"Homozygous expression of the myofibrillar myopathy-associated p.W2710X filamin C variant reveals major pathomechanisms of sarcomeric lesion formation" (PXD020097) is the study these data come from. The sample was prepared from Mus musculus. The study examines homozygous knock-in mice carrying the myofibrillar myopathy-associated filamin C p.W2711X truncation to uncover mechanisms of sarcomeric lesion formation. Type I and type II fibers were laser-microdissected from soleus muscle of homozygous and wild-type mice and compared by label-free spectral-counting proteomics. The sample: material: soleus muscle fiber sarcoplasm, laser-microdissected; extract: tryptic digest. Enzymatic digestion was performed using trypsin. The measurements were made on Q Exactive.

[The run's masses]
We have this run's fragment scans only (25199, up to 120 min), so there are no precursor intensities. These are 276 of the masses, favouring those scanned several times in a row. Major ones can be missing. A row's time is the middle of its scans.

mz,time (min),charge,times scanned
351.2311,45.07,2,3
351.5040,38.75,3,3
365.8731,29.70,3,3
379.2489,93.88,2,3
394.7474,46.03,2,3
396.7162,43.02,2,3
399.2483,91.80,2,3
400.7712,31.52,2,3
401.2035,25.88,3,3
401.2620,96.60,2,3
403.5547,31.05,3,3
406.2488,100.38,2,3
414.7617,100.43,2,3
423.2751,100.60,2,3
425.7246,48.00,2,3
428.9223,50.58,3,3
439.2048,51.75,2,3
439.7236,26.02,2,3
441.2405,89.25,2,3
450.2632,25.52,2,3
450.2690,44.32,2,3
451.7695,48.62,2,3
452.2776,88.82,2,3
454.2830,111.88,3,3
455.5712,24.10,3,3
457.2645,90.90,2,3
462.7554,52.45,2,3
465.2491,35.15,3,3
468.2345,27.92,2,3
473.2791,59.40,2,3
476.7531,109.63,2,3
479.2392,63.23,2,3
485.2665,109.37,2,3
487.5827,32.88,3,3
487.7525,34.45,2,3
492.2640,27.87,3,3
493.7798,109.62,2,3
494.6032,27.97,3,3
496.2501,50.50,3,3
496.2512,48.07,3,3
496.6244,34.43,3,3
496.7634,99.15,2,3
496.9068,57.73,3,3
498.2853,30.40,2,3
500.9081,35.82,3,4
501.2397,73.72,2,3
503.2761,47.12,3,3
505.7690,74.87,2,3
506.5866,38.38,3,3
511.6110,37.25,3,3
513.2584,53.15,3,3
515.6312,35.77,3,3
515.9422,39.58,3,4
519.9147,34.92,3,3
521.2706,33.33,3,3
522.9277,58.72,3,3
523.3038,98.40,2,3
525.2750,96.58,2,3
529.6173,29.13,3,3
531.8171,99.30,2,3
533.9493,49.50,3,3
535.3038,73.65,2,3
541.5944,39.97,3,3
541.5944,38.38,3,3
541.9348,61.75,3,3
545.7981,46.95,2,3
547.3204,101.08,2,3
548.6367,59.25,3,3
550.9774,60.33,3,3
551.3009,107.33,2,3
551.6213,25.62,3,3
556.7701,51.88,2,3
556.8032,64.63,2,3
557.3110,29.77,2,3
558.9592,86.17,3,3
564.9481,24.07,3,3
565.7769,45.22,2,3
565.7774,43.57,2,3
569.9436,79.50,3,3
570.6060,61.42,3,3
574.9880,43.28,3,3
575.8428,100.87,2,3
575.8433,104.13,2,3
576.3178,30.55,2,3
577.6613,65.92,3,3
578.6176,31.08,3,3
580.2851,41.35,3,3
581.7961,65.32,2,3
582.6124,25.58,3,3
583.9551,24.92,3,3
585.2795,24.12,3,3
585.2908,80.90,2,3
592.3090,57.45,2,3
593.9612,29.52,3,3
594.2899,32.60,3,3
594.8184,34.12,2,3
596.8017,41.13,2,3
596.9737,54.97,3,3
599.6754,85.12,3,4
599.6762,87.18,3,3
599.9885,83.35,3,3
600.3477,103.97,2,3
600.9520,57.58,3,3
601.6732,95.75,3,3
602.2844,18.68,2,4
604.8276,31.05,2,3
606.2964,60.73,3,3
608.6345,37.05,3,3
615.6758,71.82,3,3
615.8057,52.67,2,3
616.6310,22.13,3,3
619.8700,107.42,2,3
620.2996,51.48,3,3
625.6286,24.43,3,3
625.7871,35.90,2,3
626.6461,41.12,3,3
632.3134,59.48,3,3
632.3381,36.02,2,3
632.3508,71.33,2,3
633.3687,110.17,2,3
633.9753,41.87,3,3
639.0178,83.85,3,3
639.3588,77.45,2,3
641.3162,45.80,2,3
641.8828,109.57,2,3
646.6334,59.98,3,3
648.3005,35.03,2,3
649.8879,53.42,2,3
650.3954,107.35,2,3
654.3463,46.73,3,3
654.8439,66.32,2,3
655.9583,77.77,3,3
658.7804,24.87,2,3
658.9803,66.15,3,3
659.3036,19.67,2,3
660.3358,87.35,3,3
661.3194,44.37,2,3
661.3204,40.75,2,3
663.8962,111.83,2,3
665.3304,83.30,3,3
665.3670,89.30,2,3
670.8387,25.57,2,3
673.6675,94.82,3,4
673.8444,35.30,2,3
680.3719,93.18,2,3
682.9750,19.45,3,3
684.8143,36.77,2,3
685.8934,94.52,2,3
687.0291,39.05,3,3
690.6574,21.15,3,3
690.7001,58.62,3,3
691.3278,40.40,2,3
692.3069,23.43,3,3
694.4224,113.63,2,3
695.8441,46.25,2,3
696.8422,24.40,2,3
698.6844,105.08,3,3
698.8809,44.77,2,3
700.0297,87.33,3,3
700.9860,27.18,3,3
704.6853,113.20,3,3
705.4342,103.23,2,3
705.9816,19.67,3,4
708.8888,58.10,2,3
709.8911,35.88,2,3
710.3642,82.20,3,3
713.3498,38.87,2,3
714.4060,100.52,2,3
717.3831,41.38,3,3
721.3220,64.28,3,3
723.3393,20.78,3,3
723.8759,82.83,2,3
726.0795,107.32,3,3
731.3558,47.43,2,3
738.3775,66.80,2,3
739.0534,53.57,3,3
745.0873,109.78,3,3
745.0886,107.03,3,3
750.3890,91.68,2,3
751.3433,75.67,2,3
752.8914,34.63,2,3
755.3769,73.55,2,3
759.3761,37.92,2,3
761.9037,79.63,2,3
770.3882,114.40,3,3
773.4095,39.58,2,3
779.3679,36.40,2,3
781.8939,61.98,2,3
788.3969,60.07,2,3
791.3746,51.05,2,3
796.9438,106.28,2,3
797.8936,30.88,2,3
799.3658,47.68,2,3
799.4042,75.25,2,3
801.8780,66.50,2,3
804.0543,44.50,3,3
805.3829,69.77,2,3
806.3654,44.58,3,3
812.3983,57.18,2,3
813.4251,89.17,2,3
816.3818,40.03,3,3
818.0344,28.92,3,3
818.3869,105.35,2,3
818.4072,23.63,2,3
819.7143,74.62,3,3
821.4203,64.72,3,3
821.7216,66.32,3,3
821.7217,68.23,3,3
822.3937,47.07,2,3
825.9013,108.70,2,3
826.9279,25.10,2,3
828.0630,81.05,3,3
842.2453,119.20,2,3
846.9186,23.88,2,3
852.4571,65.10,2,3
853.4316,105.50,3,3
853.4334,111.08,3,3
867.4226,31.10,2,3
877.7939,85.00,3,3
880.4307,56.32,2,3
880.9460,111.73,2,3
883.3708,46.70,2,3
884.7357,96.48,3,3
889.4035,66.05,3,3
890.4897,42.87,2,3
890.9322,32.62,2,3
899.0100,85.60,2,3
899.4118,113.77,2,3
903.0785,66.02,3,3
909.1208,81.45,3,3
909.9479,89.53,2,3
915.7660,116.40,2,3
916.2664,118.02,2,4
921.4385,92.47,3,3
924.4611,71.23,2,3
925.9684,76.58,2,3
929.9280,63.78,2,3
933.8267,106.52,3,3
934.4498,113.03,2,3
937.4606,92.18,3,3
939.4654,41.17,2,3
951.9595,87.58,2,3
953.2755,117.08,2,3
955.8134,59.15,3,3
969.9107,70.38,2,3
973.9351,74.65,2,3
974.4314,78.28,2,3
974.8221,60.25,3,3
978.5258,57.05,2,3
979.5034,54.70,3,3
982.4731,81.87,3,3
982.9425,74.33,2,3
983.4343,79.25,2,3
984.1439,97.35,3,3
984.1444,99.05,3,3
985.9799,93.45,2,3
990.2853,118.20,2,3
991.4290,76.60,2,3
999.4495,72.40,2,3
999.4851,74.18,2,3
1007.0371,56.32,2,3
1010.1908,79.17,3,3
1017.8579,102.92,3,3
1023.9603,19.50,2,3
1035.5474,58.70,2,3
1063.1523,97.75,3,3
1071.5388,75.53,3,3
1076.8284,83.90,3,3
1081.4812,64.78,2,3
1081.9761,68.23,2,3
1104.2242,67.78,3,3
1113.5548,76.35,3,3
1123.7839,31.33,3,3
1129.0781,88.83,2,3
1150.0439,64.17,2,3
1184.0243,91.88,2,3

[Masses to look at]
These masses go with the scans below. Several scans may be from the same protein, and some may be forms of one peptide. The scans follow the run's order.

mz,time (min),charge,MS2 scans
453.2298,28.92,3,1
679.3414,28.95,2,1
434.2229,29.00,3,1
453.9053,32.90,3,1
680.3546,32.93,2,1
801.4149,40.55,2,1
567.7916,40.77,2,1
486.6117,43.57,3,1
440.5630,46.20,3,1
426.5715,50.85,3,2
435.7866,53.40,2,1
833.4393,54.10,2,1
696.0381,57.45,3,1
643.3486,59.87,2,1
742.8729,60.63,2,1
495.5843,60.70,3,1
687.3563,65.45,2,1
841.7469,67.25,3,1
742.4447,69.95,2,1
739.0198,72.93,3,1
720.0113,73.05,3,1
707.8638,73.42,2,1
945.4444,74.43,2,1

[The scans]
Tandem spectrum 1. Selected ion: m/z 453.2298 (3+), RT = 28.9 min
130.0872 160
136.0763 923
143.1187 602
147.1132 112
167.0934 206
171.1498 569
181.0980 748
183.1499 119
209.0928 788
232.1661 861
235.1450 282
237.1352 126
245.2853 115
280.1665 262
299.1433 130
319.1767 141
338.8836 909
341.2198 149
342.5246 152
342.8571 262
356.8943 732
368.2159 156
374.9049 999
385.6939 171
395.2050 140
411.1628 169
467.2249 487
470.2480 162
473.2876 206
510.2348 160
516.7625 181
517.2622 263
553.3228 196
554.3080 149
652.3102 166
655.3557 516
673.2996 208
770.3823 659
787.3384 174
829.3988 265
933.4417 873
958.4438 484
Best hit: EPVVYDTH(+57.02)VNK
Reliability: likely, 70%
Lower-ranked matches: anything else - long shot, 30%
From: Titin (Ttn, A2ASS6), if the peptide is right
Annotation:
- y_1-NH3, 130.0872
- Imm-Y, 136.0763
- y_1, 147.1132
- b_2-H2O, 209.0928
- y_5-H2O++, 319.1767
- y_6++, 385.6939
- int(TH(+57.02)V), 395.2050
- int(DTH(+57.02)), 411.1628
- y_7++, 467.2249
- int(DTH(+57.02)V), 510.2348
- y_8++, 516.7625
- y_4, 554.3080
- y_5, 655.3557
- y_6, 770.3823
- y_7, 933.4417

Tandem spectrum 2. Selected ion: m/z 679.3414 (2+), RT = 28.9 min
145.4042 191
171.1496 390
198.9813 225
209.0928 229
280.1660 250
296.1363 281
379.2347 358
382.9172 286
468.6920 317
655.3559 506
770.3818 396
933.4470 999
Best hit: EPVVYDTH(+57.02)VNK
Reliability: long shot, 35%
Lower-ranked matches: anything else - likely, 65%
From: Titin (Ttn, A2ASS6), if the peptide is right
Annotation:
- b_2-H2O, 209.0928
- int(TH(+57.02)), 296.1363
- y_5, 655.3559
- y_6, 770.3818
- y_7, 933.4470

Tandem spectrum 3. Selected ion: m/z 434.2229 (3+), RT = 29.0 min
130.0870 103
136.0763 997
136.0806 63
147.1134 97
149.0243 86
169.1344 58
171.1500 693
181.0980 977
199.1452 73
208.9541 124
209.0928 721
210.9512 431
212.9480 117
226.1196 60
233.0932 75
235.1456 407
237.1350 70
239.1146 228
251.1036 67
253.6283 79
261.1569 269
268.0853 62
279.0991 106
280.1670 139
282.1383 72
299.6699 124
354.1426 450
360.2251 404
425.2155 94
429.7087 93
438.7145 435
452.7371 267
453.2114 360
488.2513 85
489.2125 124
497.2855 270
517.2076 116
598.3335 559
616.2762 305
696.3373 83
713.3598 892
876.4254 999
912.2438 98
Best hit: EPVVYDTHVNK
Reliability: near certain, 99%
From: Titin (Ttn, A2ASS6)
Annotation:
- y_1-NH3, 130.0870
- Imm-Y, 136.0763
- y_1, 147.1134
- int(VV-CO), 171.1500
- int(VV), 199.1452
- b_2-H2O, 209.0928
- int(HV), 237.1350
- int(TH), 239.1146
- int(YD-CO), 251.1036
- y_2, 261.1569
- int(YD), 279.0991
- y_5++, 299.6699
- int(DTH), 354.1426
- y_3, 360.2251
- y_7-H2O++, 429.7087
- y_7++, 438.7145
- int(DTHV), 453.2114
- y_8++, 488.2513
- y_4, 497.2855
- int(YDTH), 517.2076
- y_5, 598.3335
- y_6-NH3, 696.3373
- y_6, 713.3598
- y_7, 876.4254

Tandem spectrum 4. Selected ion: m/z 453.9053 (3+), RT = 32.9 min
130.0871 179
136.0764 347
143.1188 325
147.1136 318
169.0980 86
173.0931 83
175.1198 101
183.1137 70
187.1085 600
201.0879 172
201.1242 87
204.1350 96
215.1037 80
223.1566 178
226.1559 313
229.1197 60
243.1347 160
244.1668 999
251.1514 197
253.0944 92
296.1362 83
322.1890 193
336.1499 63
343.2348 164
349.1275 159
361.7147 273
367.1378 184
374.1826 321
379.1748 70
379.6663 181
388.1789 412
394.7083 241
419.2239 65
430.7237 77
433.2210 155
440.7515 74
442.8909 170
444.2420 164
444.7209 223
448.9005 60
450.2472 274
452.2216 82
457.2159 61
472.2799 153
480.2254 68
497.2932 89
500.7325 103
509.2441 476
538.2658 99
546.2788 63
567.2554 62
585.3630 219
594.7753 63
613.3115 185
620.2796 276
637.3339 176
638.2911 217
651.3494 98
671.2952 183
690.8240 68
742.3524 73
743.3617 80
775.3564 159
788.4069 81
Best hit: NDHISAHLEVPK
Reliability: near certain, 99%
From: Titin (Ttn, A2ASS6)
Annotation:
- y_1-NH3, 130.0871
- y_1, 147.1136
- int(IS-H2O), 183.1137
- int(IS), 201.1242
- int(HI-CO), 223.1566
- y_2-H2O, 226.1559
- int(EV), 229.1197
- int(LE), 243.1347
- y_2, 244.1668
- int(HI), 251.1514
- int(DH), 253.0944
- int(SAH), 296.1362
- int(AHL), 322.1890
- y_3, 343.2348
- b_3-H2O, 349.1275
- y_6++, 361.7147
- b_3, 367.1378
- b_7-H2O++, 379.1748
- b_7-NH3++, 379.6663
- b_7++, 388.1789
- y_8++, 440.7515
- b_8++, 444.7209
- y_4, 472.2799
- b_4, 480.2254
- y_9++, 497.2932
- b_9-NH3++, 500.7325
- b_9++, 509.2441
- b_5, 567.2554
- y_5, 585.3630
- b_6-H2O, 620.2796
- b_6, 638.2911
- b_7, 775.3564

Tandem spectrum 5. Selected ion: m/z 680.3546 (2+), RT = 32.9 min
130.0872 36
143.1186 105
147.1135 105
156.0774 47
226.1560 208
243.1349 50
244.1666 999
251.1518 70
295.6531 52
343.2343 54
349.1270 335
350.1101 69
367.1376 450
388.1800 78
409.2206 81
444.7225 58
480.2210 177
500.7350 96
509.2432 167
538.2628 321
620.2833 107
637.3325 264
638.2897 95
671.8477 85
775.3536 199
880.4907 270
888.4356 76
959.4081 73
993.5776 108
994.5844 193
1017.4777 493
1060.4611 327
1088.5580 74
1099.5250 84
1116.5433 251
Same neutral mass as scan 4, in a different charge state and at about the same time. Shared peaks include that scan's b_6, b_7, b_7++, b_8++, b_9++, y_1, y_2 and y_3.
Best hit: NDHISAHLEVPK
Reliability: near certain, 99%
From: Titin (Ttn, A2ASS6)
Annotation:
- y_1-NH3, 130.0872
- y_1, 147.1135
- y_2-H2O, 226.1560
- int(LE), 243.1349
- y_2, 244.1666
- int(HI), 251.1518
- y_3, 343.2343
- b_3-H2O, 349.1270
- b_3-NH3, 350.1101
- b_3, 367.1376
- b_7++, 388.1800
- int(HISA), 409.2206
- b_8++, 444.7225
- b_4, 480.2210
- b_9-NH3++, 500.7350
- b_9++, 509.2432
- b_6-H2O, 620.2833
- b_6, 638.2897
- p-NH3++, 671.8477
- b_7, 775.3536
- y_8, 880.4907
- b_8, 888.4356
- y_9, 993.5776
- b_9, 1017.4777
- a_10, 1088.5580
- b_10-NH3, 1099.5250
- b_10, 1116.5433

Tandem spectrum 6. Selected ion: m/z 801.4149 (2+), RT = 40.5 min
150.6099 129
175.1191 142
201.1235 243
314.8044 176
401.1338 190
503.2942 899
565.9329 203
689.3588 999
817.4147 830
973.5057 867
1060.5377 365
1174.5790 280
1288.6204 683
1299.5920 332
Best hit: LSINNSK(+27.99)QGESQLR
Reliability: very likely, 90%
From: Titin (Ttn, A2ASS6)
Annotation:
- y_1, 175.1191
- b_2, 201.1235
- y_4, 503.2942
- y_6, 689.3588
- y_7, 817.4147
- y_8, 973.5057
- y_9, 1060.5377
- y_10, 1174.5790
- y_11, 1288.6204

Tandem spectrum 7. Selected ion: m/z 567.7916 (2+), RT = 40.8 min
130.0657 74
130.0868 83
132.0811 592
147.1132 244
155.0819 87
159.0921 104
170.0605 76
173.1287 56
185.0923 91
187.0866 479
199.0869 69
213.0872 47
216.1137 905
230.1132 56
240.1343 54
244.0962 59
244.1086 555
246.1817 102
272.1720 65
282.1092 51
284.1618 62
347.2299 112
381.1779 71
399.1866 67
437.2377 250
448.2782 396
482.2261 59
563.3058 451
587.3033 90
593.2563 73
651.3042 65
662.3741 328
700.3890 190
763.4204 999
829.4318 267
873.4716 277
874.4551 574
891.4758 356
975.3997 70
Best hit: GWQTVDTTVK
Reliability: near certain, 99%
From: Titin (Ttn, A2ASS6)
Annotation:
- y_1-NH3, 130.0868
- y_1, 147.1132
- Imm-W, 159.0921
- a_2, 216.1137
- int(QT), 230.1132
- b_2, 244.1086
- y_2, 246.1817
- y_3, 347.2299
- y_8-H2O++, 437.2377
- y_4, 448.2782
- y_5, 563.3058
- y_6, 662.3741
- y_7, 763.4204
- y_8-H2O, 873.4716
- y_8-NH3, 874.4551
- y_8, 891.4758

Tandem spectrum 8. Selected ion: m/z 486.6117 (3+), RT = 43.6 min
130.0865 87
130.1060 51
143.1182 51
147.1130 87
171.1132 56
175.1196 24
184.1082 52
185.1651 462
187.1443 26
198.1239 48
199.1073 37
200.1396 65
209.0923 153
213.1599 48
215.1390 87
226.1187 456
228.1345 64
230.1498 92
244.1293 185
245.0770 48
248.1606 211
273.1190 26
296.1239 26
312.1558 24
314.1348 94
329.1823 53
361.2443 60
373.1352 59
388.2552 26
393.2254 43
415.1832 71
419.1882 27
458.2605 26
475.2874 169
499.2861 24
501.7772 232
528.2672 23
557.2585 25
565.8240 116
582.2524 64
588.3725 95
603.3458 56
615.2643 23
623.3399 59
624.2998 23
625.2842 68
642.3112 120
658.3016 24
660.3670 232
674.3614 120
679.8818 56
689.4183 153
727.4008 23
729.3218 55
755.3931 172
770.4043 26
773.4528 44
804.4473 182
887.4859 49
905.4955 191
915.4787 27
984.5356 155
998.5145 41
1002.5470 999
Best hit: VIDKPTDTLNITK
Reliability: near certain, 99%
From: Titin (Ttn, A2ASS6)
Annotation:
- y_1-NH3, 130.0865
- y_1, 147.1130
- int(PT-CO), 171.1132
- a_2, 185.1651
- int(TL-CO), 187.1443
- int(PT), 199.1073
- int(LN-CO), 200.1396
- b_2, 213.1599
- int(TL), 215.1390
- int(LN), 228.1345
- y_2-H2O, 230.1498
- int(DK), 244.1293
- y_2, 248.1606
- int(PTD-H2O), 296.1239
- int(PTD), 314.1348
- int(TLN), 329.1823
- y_3, 361.2443
- int(PTDT), 415.1832
- y_4-NH3, 458.2605
- y_4, 475.2874
- y_9++, 501.7772
- int(PTDTL), 528.2672
- y_10++, 565.8240
- y_5, 588.3725
- y_11++, 623.3399
- int(PTDTLN), 642.3112
- y_12++, 679.8818
- y_6, 689.4183
- y_7, 804.4473
- y_8-H2O, 887.4859
- y_8, 905.4955
- y_9-H2O, 984.5356
- y_9, 1002.5470
Probably mixed in: IEDEQALGSQLQK, 3+, precursor 486.92. Ions: y_3 388.2552, y_5 603.3458, b_5 615.2643, y_6 660.3670, y_7 773.4528

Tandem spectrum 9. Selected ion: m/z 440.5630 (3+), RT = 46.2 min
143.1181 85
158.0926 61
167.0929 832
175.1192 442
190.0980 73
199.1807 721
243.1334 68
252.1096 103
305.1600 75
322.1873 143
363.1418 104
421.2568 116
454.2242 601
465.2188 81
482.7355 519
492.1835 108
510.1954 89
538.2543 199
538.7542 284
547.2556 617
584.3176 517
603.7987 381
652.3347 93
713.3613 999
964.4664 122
Best hit: LLEGH(+57.02)EYVFR
Reliability: very likely, 90%
From: Titin (Ttn, A2ASS6)
Annotation:
- y_1-NH3, 158.0926
- y_1, 175.1192
- a_2, 199.1807
- int(LE), 243.1334
- int(GH(+57.02)), 252.1096
- y_2-NH3, 305.1600
- y_2, 322.1873
- y_3, 421.2568
- y_6++, 454.2242
- y_7++, 482.7355
- int(EGH(+57.02)E), 510.1954
- y_8-H2O++, 538.2543
- y_8++, 547.2556
- y_4, 584.3176
- y_9++, 603.7987
- y_5, 713.3613
- y_7, 964.4664

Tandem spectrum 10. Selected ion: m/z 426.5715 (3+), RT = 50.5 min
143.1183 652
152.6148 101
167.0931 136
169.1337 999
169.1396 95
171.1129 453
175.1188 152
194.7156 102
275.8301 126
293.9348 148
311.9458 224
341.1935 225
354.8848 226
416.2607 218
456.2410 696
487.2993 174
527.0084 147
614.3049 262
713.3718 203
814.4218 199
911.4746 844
Best hit: AVPVPTVSWH(+57.02)K
Reliability: likely, 75%
Lower-ranked matches: anything else - long shot, 25%
From: Titin (Ttn, A2ASS6), if the peptide is right
Annotation:
- a_2, 143.1183
- b_2, 171.1129
- y_2, 341.1935
- y_7++, 456.2410
- y_4, 614.3049
- y_5, 713.3718
- y_6, 814.4218
- y_7, 911.4746

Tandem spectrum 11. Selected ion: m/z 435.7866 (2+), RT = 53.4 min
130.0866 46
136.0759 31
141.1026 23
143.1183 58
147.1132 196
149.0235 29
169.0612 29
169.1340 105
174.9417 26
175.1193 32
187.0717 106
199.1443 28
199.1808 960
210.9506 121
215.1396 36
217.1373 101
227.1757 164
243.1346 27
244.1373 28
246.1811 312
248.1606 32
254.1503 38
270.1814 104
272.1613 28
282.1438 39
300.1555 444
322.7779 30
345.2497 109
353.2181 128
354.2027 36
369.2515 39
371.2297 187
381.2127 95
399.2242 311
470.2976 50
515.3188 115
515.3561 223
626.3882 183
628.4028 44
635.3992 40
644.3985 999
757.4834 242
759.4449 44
Best hit: LIEGLVVK
Reliability: near certain, 99%
From: Titin (Ttn, A2ASS6)
Annotation:
- y_1-NH3, 130.0866
- y_1, 147.1132
- int(EG-H2O), 169.0612
- int(EG), 187.0717
- int(VV), 199.1443
- a_2, 199.1808
- int(IE-CO), 215.1396
- b_2, 227.1757
- int(IE), 243.1346
- y_2, 246.1811
- int(GLV), 270.1814
- int(IEG-H2O), 282.1438
- int(IEG), 300.1555
- y_3, 345.2497
- int(GLVV), 369.2515
- int(EGLV), 399.2242
- y_5, 515.3561
- y_6-H2O, 626.3882
- y_6, 644.3985
- y_7, 757.4834

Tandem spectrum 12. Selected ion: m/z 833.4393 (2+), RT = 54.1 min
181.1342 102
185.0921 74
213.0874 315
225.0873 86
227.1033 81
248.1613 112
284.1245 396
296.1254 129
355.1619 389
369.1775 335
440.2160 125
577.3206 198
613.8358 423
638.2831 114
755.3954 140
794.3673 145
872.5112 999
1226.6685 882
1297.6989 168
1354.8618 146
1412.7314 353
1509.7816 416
Best hit: (+57.02)-VPDAPEQPVVTEVTK
Reliability: very likely, 85%
Lower-ranked matches: anything else - long shot, 15%
From: Titin (Ttn, A2ASS6)
Annotation:
- int(PD-CO), 185.0921
- int(PD), 213.0874
- int(PE), 227.1033
- y_2, 248.1613
- int(PDA), 284.1245
- int(PEQ), 355.1619
- b_3, 369.1775
- b_4, 440.2160
- y_5, 577.3206
- y_11++, 613.8358
- int(PDAPEQ), 638.2831
- y_14++, 755.3954
- b_7, 794.3673
- y_8, 872.5112
- y_11, 1226.6685
- y_12, 1297.6989
- y_13, 1412.7314
- y_14, 1509.7816

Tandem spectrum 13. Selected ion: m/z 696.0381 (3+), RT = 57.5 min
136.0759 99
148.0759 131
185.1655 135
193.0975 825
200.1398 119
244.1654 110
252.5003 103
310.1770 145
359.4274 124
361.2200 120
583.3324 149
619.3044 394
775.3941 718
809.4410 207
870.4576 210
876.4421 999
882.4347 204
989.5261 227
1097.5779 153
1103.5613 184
Best hit: VIDKPTDTLNITK(+27.99)EEVSR
Reliability: toss-up, 40%
Lower-ranked matches: anything else - toss-up, 60%
From: Titin (Ttn, A2ASS6), if the peptide is right
Annotation:
- a_2, 185.1655
- b_3-H2O, 310.1770
- y_3, 361.2200
- y_5, 619.3044
- y_6, 775.3941
- b_8, 870.4576
- y_7, 876.4421
- y_8, 989.5261
- b_10, 1097.5779
- y_9, 1103.5613

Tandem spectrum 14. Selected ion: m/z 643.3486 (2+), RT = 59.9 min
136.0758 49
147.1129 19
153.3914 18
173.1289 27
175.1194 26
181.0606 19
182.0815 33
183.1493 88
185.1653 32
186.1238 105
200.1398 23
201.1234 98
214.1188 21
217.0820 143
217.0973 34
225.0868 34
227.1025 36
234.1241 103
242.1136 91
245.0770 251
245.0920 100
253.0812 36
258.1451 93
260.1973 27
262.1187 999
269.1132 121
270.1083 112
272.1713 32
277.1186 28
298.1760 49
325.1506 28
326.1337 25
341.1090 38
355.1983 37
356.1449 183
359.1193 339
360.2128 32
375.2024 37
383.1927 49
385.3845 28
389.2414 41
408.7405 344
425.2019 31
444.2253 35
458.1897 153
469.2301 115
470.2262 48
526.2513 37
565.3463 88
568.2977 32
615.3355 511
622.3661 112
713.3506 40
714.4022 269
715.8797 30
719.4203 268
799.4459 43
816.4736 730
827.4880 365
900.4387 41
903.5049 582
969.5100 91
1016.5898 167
Best hit: (+57.02)-DPISPPGPPVPR
Reliability: toss-up, 55%
Lower-ranked matches: D(+57.02)PISPPGPPVPR - long shot, 10%; anything else - long shot, 35%
Same sequence; the site is what is uncertain.
From: Titin (Ttn, A2ASS6), if the peptide is right
Annotation, taking the likeliest candidate:
- y_1, 175.1194
- a_2, 242.1136
- b_2, 270.1083
- y_2, 272.1713
- int(PIS), 298.1760
- a_3, 355.1983
- y_7++, 360.2128
- b_3, 383.1927
- y_8++, 408.7405
- b_4, 470.2262
- y_5, 565.3463
- y_6, 622.3661
- y_7, 719.4203
- y_8-NH3, 799.4459
- y_8, 816.4736
- y_9, 903.5049
- y_10, 1016.5898

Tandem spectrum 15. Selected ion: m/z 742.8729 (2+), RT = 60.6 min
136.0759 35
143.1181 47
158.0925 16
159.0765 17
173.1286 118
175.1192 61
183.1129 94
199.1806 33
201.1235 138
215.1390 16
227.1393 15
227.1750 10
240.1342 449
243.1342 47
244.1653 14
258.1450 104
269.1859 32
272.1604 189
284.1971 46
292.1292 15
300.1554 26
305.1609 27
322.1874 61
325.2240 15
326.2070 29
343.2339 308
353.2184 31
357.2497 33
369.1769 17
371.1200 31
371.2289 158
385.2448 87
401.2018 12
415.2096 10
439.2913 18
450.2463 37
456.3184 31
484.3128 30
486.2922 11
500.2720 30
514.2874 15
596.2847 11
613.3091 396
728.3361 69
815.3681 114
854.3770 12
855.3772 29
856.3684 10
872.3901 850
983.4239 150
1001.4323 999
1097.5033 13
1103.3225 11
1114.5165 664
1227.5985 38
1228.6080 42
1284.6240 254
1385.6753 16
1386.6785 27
Best hit: VTGLIEGSDYQFR
Reliability: near certain, 99%
From: Titin (Ttn, A2ASS6)
Annotation:
- Imm-Y, 136.0759
- y_1-NH3, 158.0925
- int(TG), 159.0765
- a_2, 173.1286
- y_1, 175.1192
- b_2-H2O, 183.1129
- int(LI-CO), 199.1806
- b_2, 201.1235
- int(IE-CO), 215.1390
- int(LI), 227.1750
- b_3-H2O, 240.1342
- int(IE), 243.1342
- b_3, 258.1450
- int(TGL), 272.1604
- int(GLI), 284.1971
- int(YQ), 292.1292
- int(IEG), 300.1554
- y_2-NH3, 305.1609
- y_2, 322.1874
- a_4, 343.2339
- b_4-H2O, 353.2184
- b_4, 371.2289
- int(TGLI), 385.2448
- y_3, 450.2463
- a_5, 456.3184
- b_5, 484.3128
- y_4-NH3, 596.2847
- y_4, 613.3091
- y_5, 728.3361
- y_6, 815.3681
- y_7-H2O, 854.3770
- y_7, 872.3901
- y_8-H2O, 983.4239
- y_8, 1001.4323
- y_9, 1114.5165
- y_10, 1227.5985
- y_10 isotope, 1228.6080
- y_11, 1284.6240
- y_12, 1385.6753

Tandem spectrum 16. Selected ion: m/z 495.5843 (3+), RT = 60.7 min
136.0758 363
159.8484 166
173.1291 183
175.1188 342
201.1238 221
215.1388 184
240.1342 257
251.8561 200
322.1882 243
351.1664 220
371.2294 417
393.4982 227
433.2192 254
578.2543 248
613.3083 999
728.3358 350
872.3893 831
The same neutral mass as scan 15, in a different charge state and at about the same time. Shared peaks include that scan's b_2, b_4, y_1, y_2, y_4, y_5 and y_7.
Best hit: VTGLIEGSDYQFR
Reliability: near certain, 99%
From: Titin (Ttn, A2ASS6)
Annotation:
- Imm-Y, 136.0758
- a_2, 173.1291
- y_1, 175.1188
- b_2, 201.1238
- b_3-H2O, 240.1342
- y_2, 322.1882
- b_4, 371.2294
- y_3-NH3, 433.2192
- y_4, 613.3083
- y_5, 728.3358
- y_7, 872.3893

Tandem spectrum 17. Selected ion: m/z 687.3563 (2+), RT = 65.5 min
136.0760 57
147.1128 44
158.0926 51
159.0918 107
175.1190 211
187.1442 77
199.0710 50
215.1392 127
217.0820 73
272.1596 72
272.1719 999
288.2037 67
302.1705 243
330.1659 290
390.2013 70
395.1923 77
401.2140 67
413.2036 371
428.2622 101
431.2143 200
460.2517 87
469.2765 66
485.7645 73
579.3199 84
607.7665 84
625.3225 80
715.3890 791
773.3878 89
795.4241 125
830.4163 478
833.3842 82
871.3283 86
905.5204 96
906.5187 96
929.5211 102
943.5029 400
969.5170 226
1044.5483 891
Best hit: (+27.99)-STITLDWKEPR
Reliability: very likely, 85%
Lower-ranked matches: anything else - long shot, 15%
From: Titin (Ttn, A2ASS6)
Annotation:
- y_1-NH3, 158.0926
- Imm-W, 159.0918
- y_1, 175.1190
- int(TI-CO), 187.1442
- b_2-H2O, 199.0710
- int(TI), 215.1392
- b_2, 217.0820
- y_2, 272.1719
- a_3, 302.1705
- b_3, 330.1659
- y_3, 401.2140
- b_4-H2O, 413.2036
- b_4, 431.2143
- y_9++, 579.3199
- y_5, 715.3890
- y_6, 830.4163
- y_7, 943.5029
- y_8, 1044.5483

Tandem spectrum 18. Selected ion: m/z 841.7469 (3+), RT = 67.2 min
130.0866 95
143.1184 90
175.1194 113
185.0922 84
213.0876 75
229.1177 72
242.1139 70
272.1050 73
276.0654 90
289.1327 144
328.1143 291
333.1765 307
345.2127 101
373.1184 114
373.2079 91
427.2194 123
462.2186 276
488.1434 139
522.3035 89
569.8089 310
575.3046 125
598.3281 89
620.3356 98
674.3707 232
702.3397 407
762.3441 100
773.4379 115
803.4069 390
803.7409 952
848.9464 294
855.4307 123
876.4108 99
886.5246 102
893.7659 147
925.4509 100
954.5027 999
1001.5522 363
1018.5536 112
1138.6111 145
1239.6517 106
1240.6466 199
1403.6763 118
Best hit: DPDC(+57.02)KPTIDLETHDIVVIEGEK
Reliability: near certain, 99%
From: Titin (Ttn, A2ASS6)
Annotation:
- y_1-NH3, 130.0866
- a_2, 185.0922
- b_2, 213.0876
- int(ID), 229.1177
- int(DC(+57.02)), 276.0654
- int(C(+57.02)K), 289.1327
- b_3, 328.1143
- y_3, 333.1765
- int(PDC(+57.02)), 373.1184
- int(PTID), 427.2194
- y_4, 462.2186
- b_4, 488.1434
- y_10++, 569.8089
- y_5, 575.3046
- y_11++, 620.3356
- y_6, 674.3707
- y_7, 773.4379
- y_21+++, 803.4069
- y_21+++ isotope, 803.7409
- y_8, 886.5246
- y_17++, 954.5027
- y_9, 1001.5522
- y_18++, 1018.5536
- y_10, 1138.6111
- y_11, 1239.6517

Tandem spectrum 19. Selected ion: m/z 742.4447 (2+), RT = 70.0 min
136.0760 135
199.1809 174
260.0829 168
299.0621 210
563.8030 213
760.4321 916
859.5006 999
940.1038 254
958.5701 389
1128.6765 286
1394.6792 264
Best hit: LIEGLVVK(+27.99)AGTTVR
Reliability: long shot, 30%
Lower-ranked matches: anything else - likely, 70%
From: Titin (Ttn, A2ASS6), if the peptide is right
Annotation:
- a_2, 199.1809
- y_7, 760.4321
- y_8, 859.5006
- y_9, 958.5701
- y_11, 1128.6765

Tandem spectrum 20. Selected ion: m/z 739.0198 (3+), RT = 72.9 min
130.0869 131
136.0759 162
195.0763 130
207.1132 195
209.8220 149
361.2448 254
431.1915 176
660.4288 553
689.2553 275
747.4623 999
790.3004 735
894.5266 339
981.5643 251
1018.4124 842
Best hit: (+57.02)-TDDHYTVETDSFSSVLTIK
Reliability: long shot, 30%
Lower-ranked matches: TDDH(+57.02)YTVETDSFSSVLTIK - long shot, 5%; anything else - likely, 65%
Same sequence; the site is what is uncertain.
From: Titin (Ttn, A2ASS6), if the peptide is right
Annotation, taking the likeliest candidate:
- y_1-NH3, 130.0869
- Imm-Y, 136.0759
- y_3, 361.2448
- y_6, 660.4288
- b_5, 689.2553
- y_7, 747.4623
- b_6, 790.3004
- y_8, 894.5266
- y_9, 981.5643
- b_8, 1018.4124

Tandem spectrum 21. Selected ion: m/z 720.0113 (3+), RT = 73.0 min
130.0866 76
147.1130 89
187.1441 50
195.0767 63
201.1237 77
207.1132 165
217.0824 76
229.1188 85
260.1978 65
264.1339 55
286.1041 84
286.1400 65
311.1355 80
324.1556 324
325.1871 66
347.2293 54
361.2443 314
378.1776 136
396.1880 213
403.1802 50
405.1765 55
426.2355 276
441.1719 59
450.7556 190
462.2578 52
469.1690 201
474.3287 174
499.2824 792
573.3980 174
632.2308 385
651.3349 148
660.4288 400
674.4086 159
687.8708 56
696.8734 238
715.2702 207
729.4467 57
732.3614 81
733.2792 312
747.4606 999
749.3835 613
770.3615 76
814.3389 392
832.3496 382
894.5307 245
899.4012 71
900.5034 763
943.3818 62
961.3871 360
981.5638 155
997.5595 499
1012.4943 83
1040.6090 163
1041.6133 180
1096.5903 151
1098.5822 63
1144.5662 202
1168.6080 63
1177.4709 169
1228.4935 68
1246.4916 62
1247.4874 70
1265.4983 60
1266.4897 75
Best hit: TDDHYTVETDSFSSVLTIK
Reliability: near certain, 99%
From: Titin (Ttn, A2ASS6)
Annotation:
- y_1-NH3, 130.0866
- y_1, 147.1130
- int(TV), 201.1237
- b_2, 217.0824
- int(VE), 229.1188
- y_2, 260.1978
- y_3, 361.2443
- a_4, 441.1719
- b_4, 469.1690
- y_4, 474.3287
- y_5, 573.3980
- b_5, 632.2308
- y_6, 660.4288
- b_6-H2O, 715.2702
- y_7-H2O, 729.4467
- b_6, 733.2792
- y_7, 747.4606
- b_7-H2O, 814.3389
- b_7, 832.3496
- y_8, 894.5307
- b_16++, 899.4012
- b_8-H2O, 943.3818
- b_8, 961.3871
- y_9, 981.5638
- y_10, 1096.5903
- b_10, 1177.4709
- b_11-H2O, 1246.4916
- b_11-H2O isotope, 1247.4874

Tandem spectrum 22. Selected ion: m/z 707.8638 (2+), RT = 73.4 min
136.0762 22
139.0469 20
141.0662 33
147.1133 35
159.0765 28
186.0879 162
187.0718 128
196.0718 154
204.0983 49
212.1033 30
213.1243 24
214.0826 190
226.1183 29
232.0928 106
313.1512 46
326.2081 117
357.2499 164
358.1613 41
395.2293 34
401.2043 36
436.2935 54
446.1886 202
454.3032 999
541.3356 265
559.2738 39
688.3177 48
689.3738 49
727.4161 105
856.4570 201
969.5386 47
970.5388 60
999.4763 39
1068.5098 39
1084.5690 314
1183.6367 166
Best hit: (+57.02)-SSVDLEWSPPLK
Reliability: likely, 70%
Lower-ranked matches: anything else - long shot, 30%
From: Titin (Ttn, A2ASS6), if the peptide is right
Annotation:
- y_1, 147.1133
- a_2, 204.0983
- b_2-H2O, 214.0826
- b_2, 232.0928
- b_3-H2O, 313.1512
- y_3, 357.2499
- int(DLE), 358.1613
- int(SPPL), 395.2293
- y_4-H2O, 436.2935
- b_4, 446.1886
- y_4, 454.3032
- y_5, 541.3356
- b_5, 559.2738
- b_6, 688.3177
- y_6, 727.4161
- y_7, 856.4570
- y_8, 969.5386
- y_9, 1084.5690
- y_10, 1183.6367

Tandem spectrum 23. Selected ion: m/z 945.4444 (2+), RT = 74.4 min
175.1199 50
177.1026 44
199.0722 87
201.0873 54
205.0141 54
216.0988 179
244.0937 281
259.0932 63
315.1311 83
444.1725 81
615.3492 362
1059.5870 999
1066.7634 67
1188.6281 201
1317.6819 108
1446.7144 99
Best hit: (+57.02)-GEAEEEEPFSLPLTER
Reliability: likely, 65%
Lower-ranked matches: GE(+57.02)AEEEEPFSLPLTER - long shot, 10%; anything else - long shot, 25%
Same sequence; the site is what is uncertain.
From: Titin (Ttn, A2ASS6), if the peptide is right
Annotation, taking the likeliest candidate:
- y_1, 175.1199
- int(EA), 201.0873
- a_2, 216.0988
- b_2, 244.0937
- int(EE), 259.0932
- b_3, 315.1311
- b_4, 444.1725
- y_5, 615.3492
- y_9, 1059.5870
- y_10, 1188.6281
- y_11, 1317.6819
- y_12, 1446.7144

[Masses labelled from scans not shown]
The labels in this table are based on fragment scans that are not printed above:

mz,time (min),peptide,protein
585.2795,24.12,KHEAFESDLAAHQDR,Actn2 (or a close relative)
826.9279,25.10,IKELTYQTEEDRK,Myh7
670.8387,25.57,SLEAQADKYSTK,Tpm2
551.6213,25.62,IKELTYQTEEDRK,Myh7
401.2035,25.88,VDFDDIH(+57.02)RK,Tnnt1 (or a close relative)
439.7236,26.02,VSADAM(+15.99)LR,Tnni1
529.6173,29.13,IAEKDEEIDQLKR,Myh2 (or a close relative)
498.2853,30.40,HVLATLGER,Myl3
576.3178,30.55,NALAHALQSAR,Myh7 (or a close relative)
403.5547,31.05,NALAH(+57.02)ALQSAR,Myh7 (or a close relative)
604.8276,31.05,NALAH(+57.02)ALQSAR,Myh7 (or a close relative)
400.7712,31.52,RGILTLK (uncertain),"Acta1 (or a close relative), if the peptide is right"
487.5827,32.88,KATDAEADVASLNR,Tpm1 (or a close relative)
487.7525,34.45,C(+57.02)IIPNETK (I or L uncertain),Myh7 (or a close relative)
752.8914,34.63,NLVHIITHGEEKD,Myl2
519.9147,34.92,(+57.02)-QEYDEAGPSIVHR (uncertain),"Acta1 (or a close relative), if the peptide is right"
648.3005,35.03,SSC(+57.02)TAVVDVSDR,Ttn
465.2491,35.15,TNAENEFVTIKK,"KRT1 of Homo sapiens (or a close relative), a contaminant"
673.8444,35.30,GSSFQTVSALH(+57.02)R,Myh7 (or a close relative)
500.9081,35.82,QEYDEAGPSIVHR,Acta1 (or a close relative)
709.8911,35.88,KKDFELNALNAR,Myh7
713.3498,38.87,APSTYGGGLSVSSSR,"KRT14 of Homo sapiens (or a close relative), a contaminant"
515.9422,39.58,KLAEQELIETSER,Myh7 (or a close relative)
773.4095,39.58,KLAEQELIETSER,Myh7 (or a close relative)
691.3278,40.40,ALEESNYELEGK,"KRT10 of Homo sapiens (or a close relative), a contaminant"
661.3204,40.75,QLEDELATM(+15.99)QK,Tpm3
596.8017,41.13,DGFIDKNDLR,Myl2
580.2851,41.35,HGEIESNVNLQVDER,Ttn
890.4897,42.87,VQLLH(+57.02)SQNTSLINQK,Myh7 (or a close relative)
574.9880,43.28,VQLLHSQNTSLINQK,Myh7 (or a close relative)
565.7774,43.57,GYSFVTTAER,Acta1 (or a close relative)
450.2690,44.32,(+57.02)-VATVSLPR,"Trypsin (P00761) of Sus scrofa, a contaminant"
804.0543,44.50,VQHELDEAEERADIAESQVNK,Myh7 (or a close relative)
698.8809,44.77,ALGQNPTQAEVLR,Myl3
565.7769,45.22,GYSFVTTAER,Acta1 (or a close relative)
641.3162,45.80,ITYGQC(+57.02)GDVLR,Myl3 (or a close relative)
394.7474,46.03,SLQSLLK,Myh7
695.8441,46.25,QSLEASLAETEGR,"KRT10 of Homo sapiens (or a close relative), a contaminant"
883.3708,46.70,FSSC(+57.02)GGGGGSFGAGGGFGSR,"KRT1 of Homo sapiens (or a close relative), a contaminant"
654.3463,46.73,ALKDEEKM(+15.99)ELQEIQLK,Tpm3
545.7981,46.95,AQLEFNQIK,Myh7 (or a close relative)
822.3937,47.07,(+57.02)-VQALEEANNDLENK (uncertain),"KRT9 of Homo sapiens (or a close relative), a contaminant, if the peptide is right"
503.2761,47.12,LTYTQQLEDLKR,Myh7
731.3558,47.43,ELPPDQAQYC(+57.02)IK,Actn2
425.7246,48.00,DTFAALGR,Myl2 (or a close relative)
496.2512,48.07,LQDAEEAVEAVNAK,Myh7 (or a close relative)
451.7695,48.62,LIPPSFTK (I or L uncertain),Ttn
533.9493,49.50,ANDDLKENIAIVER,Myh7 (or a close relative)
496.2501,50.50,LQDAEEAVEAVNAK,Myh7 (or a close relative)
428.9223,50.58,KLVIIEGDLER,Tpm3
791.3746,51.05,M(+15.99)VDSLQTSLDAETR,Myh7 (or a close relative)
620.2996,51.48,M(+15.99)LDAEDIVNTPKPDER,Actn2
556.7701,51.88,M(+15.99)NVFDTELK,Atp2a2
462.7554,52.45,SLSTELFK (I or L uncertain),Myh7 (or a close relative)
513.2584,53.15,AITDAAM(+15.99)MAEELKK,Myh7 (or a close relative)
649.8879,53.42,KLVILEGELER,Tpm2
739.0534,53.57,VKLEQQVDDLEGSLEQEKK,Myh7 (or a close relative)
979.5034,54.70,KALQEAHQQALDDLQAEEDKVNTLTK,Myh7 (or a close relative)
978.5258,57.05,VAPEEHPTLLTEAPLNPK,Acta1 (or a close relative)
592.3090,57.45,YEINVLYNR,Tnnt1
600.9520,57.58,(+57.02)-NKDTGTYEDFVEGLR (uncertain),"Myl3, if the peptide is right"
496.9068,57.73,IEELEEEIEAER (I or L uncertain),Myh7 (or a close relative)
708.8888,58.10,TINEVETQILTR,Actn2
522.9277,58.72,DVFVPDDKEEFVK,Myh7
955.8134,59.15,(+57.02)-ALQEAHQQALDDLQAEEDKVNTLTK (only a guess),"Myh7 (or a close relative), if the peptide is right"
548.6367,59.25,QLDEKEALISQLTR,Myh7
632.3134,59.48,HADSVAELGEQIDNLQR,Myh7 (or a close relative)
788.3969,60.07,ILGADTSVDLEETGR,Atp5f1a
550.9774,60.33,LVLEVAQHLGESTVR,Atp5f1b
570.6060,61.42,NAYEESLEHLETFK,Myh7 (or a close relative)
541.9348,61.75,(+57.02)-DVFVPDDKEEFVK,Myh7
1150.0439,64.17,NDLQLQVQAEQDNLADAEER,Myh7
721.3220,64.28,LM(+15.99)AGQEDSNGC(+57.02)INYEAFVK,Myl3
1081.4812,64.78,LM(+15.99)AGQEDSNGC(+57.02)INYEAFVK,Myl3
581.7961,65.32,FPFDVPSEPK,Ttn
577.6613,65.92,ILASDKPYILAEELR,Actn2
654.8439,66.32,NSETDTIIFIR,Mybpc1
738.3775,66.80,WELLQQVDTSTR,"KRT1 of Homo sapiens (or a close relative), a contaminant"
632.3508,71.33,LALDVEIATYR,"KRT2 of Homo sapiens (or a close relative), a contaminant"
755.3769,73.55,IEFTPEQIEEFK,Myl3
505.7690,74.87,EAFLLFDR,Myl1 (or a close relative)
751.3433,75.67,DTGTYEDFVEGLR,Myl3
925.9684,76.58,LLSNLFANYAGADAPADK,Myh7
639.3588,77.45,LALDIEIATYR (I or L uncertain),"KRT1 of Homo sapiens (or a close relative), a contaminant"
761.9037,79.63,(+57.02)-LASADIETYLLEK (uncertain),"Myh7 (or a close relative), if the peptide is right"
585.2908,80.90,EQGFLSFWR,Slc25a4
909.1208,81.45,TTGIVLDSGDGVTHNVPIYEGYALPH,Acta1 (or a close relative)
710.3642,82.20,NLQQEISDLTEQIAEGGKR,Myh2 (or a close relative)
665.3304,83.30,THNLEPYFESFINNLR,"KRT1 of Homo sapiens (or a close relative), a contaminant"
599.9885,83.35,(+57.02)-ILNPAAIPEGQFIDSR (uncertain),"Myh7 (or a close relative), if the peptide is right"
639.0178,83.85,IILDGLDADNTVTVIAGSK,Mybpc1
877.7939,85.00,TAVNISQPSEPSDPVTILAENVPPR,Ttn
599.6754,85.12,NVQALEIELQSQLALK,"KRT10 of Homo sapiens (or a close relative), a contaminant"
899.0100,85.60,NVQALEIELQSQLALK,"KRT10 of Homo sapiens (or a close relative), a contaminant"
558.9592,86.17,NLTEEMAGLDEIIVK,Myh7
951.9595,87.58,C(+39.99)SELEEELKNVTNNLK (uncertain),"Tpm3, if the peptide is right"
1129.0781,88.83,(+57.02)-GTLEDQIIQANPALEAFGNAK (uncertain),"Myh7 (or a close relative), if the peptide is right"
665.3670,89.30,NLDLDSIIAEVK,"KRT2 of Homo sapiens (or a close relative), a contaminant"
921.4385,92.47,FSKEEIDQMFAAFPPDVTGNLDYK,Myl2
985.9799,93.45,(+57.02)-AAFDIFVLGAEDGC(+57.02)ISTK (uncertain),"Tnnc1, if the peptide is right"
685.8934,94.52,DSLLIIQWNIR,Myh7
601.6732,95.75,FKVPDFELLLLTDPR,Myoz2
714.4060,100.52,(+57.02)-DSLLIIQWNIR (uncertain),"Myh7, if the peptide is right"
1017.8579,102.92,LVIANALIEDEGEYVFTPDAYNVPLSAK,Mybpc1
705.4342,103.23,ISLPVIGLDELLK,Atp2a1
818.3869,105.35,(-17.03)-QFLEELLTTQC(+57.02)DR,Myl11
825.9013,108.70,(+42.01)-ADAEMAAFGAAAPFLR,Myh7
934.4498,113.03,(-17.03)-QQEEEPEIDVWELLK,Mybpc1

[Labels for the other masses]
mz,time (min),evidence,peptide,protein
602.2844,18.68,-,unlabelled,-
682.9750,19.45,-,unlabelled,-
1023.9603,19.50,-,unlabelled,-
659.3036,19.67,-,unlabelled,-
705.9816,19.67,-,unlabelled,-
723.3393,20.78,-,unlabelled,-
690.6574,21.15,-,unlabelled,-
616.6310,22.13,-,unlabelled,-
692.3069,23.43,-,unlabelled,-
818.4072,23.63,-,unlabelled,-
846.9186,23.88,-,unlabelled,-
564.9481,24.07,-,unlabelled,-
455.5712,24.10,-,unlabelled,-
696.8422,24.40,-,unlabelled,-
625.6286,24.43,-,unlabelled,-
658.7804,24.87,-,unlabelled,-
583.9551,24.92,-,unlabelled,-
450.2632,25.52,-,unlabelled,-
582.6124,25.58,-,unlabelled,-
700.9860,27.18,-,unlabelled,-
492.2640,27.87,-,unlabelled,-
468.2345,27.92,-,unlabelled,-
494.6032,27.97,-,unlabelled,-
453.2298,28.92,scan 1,EPVVYDTH(+57.02)VNK (uncertain),"Ttn, if the peptide is right"
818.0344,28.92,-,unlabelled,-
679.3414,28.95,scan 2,EPVVYDTH(+57.02)VNK (only a guess),"Ttn, if the peptide is right"
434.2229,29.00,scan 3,EPVVYDTHVNK,Ttn
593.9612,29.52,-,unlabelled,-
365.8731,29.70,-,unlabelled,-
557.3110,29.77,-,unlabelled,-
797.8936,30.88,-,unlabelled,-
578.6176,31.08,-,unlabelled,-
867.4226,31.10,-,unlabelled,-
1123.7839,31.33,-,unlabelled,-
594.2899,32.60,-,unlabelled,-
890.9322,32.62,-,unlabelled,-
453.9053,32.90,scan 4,NDHISAHLEVPK,Ttn
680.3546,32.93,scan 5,NDHISAHLEVPK,Ttn
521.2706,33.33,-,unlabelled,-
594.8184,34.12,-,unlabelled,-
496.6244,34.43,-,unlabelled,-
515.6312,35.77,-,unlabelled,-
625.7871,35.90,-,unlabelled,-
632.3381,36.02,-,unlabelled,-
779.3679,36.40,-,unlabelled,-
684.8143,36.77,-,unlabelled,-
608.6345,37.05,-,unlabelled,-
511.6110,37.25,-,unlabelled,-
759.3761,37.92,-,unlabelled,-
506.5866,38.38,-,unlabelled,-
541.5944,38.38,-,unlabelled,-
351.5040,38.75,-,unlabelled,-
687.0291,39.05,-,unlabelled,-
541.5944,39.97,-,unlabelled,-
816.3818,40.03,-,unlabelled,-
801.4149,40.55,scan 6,LSINNSK(+27.99)QGESQLR,Ttn
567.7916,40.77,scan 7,GWQTVDTTVK,Ttn
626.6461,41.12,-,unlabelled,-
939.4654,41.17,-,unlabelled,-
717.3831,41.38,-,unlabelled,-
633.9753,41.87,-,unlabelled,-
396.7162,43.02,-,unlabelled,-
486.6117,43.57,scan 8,VIDKPTDTLNITK,Ttn
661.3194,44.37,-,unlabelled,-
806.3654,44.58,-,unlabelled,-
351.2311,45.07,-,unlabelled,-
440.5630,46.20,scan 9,LLEGH(+57.02)EYVFR,Ttn
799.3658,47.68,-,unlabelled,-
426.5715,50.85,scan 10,AVPVPTVSWH(+57.02)K (uncertain),"Ttn, if the peptide is right"
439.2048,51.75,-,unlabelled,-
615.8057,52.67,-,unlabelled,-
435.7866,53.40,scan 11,LIEGLVVK,Ttn
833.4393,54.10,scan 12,(+57.02)-VPDAPEQPVVTEVTK,Ttn
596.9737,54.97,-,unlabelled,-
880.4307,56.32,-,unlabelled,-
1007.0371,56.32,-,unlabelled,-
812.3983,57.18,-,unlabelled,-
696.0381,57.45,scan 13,VIDKPTDTLNITK(+27.99)EEVSR (only a guess),"Ttn, if the peptide is right"
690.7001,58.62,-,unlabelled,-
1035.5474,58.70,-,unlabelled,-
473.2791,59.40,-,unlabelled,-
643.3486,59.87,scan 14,(+57.02)-DPISPPGPPVPR (uncertain),"Ttn, if the peptide is right"
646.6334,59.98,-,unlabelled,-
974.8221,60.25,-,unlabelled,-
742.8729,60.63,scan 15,VTGLIEGSDYQFR,Ttn
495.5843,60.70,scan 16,VTGLIEGSDYQFR,Ttn
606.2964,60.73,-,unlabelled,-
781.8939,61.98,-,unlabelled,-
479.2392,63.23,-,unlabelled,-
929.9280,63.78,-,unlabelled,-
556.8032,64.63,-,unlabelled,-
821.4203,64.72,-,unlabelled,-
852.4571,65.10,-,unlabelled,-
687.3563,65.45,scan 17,(+27.99)-STITLDWKEPR,Ttn
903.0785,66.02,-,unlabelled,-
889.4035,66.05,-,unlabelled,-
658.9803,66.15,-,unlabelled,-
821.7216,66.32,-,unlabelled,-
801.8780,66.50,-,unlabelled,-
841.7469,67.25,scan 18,DPDC(+57.02)KPTIDLETHDIVVIEGEK,Ttn
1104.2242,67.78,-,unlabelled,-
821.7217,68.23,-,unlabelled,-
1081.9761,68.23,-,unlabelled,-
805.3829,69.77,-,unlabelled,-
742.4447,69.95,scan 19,LIEGLVVK(+27.99)AGTTVR (only a guess),"Ttn, if the peptide is right"
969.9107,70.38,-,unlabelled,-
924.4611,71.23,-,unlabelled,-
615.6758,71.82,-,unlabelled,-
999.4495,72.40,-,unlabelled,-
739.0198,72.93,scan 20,(+57.02)-TDDHYTVETDSFSSVLTIK (only a guess),"Ttn, if the peptide is right"
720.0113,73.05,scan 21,TDDHYTVETDSFSSVLTIK,Ttn
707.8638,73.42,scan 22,(+57.02)-SSVDLEWSPPLK (uncertain),"Ttn, if the peptide is right"
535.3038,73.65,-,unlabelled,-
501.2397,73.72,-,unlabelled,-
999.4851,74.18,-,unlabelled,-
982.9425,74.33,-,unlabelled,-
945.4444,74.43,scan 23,(+57.02)-GEAEEEEPFSLPLTER (uncertain),"Ttn, if the peptide is right"
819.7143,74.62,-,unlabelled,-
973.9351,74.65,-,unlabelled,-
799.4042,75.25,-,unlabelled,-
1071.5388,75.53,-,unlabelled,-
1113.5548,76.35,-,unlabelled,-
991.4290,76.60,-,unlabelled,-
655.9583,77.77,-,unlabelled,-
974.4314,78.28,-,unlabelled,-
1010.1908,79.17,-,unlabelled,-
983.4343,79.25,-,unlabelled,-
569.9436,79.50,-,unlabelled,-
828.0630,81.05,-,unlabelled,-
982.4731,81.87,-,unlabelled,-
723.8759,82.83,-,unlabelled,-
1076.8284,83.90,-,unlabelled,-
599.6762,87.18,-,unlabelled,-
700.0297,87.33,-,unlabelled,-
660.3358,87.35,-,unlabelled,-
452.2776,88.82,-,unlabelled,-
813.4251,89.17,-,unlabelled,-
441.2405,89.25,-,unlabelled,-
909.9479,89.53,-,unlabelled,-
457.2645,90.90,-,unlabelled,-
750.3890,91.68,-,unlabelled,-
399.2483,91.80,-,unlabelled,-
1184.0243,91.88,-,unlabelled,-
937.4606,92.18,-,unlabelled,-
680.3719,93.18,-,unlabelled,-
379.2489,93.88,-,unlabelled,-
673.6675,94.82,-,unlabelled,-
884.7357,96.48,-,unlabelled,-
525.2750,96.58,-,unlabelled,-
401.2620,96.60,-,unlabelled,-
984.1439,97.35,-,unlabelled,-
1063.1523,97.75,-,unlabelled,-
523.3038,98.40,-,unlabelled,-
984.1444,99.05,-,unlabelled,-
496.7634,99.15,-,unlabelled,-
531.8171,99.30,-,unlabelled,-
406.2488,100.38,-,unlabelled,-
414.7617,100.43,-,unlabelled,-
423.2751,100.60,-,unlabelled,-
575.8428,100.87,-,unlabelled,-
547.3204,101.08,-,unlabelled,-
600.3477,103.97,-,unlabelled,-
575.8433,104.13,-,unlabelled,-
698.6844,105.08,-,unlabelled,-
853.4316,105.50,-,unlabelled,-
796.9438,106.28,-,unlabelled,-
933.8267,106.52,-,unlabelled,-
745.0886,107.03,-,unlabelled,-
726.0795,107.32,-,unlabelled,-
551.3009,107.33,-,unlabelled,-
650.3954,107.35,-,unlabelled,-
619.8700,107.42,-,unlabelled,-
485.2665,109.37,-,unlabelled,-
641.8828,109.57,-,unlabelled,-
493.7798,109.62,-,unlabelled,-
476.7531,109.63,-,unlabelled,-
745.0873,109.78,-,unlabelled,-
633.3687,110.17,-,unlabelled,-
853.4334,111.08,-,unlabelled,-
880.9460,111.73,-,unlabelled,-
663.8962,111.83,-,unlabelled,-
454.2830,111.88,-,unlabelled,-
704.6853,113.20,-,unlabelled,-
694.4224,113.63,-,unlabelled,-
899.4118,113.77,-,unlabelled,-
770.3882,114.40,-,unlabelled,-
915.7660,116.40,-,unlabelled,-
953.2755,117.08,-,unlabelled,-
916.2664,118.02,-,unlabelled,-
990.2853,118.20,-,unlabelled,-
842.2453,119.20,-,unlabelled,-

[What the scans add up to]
- Scans 3, 4, 5, 6, 7, 8, 9, 11, 12, 15, 16, 17, 18 and 21: 12 peptides of Titin (Ttn, A2ASS6). These scans cover residues 15918-15927, 16171-16192, 16226-16237, 16543-16556, 17098-17108, 17227-17239, 17951-17961, 18070-18079, 18171-18183, 18800-18814, 19305-19312 and 19342-19360 of its 35213 residues. Scans 1, 2, 10, 13, 14, 19, 20, 22 and 23 may belong here too.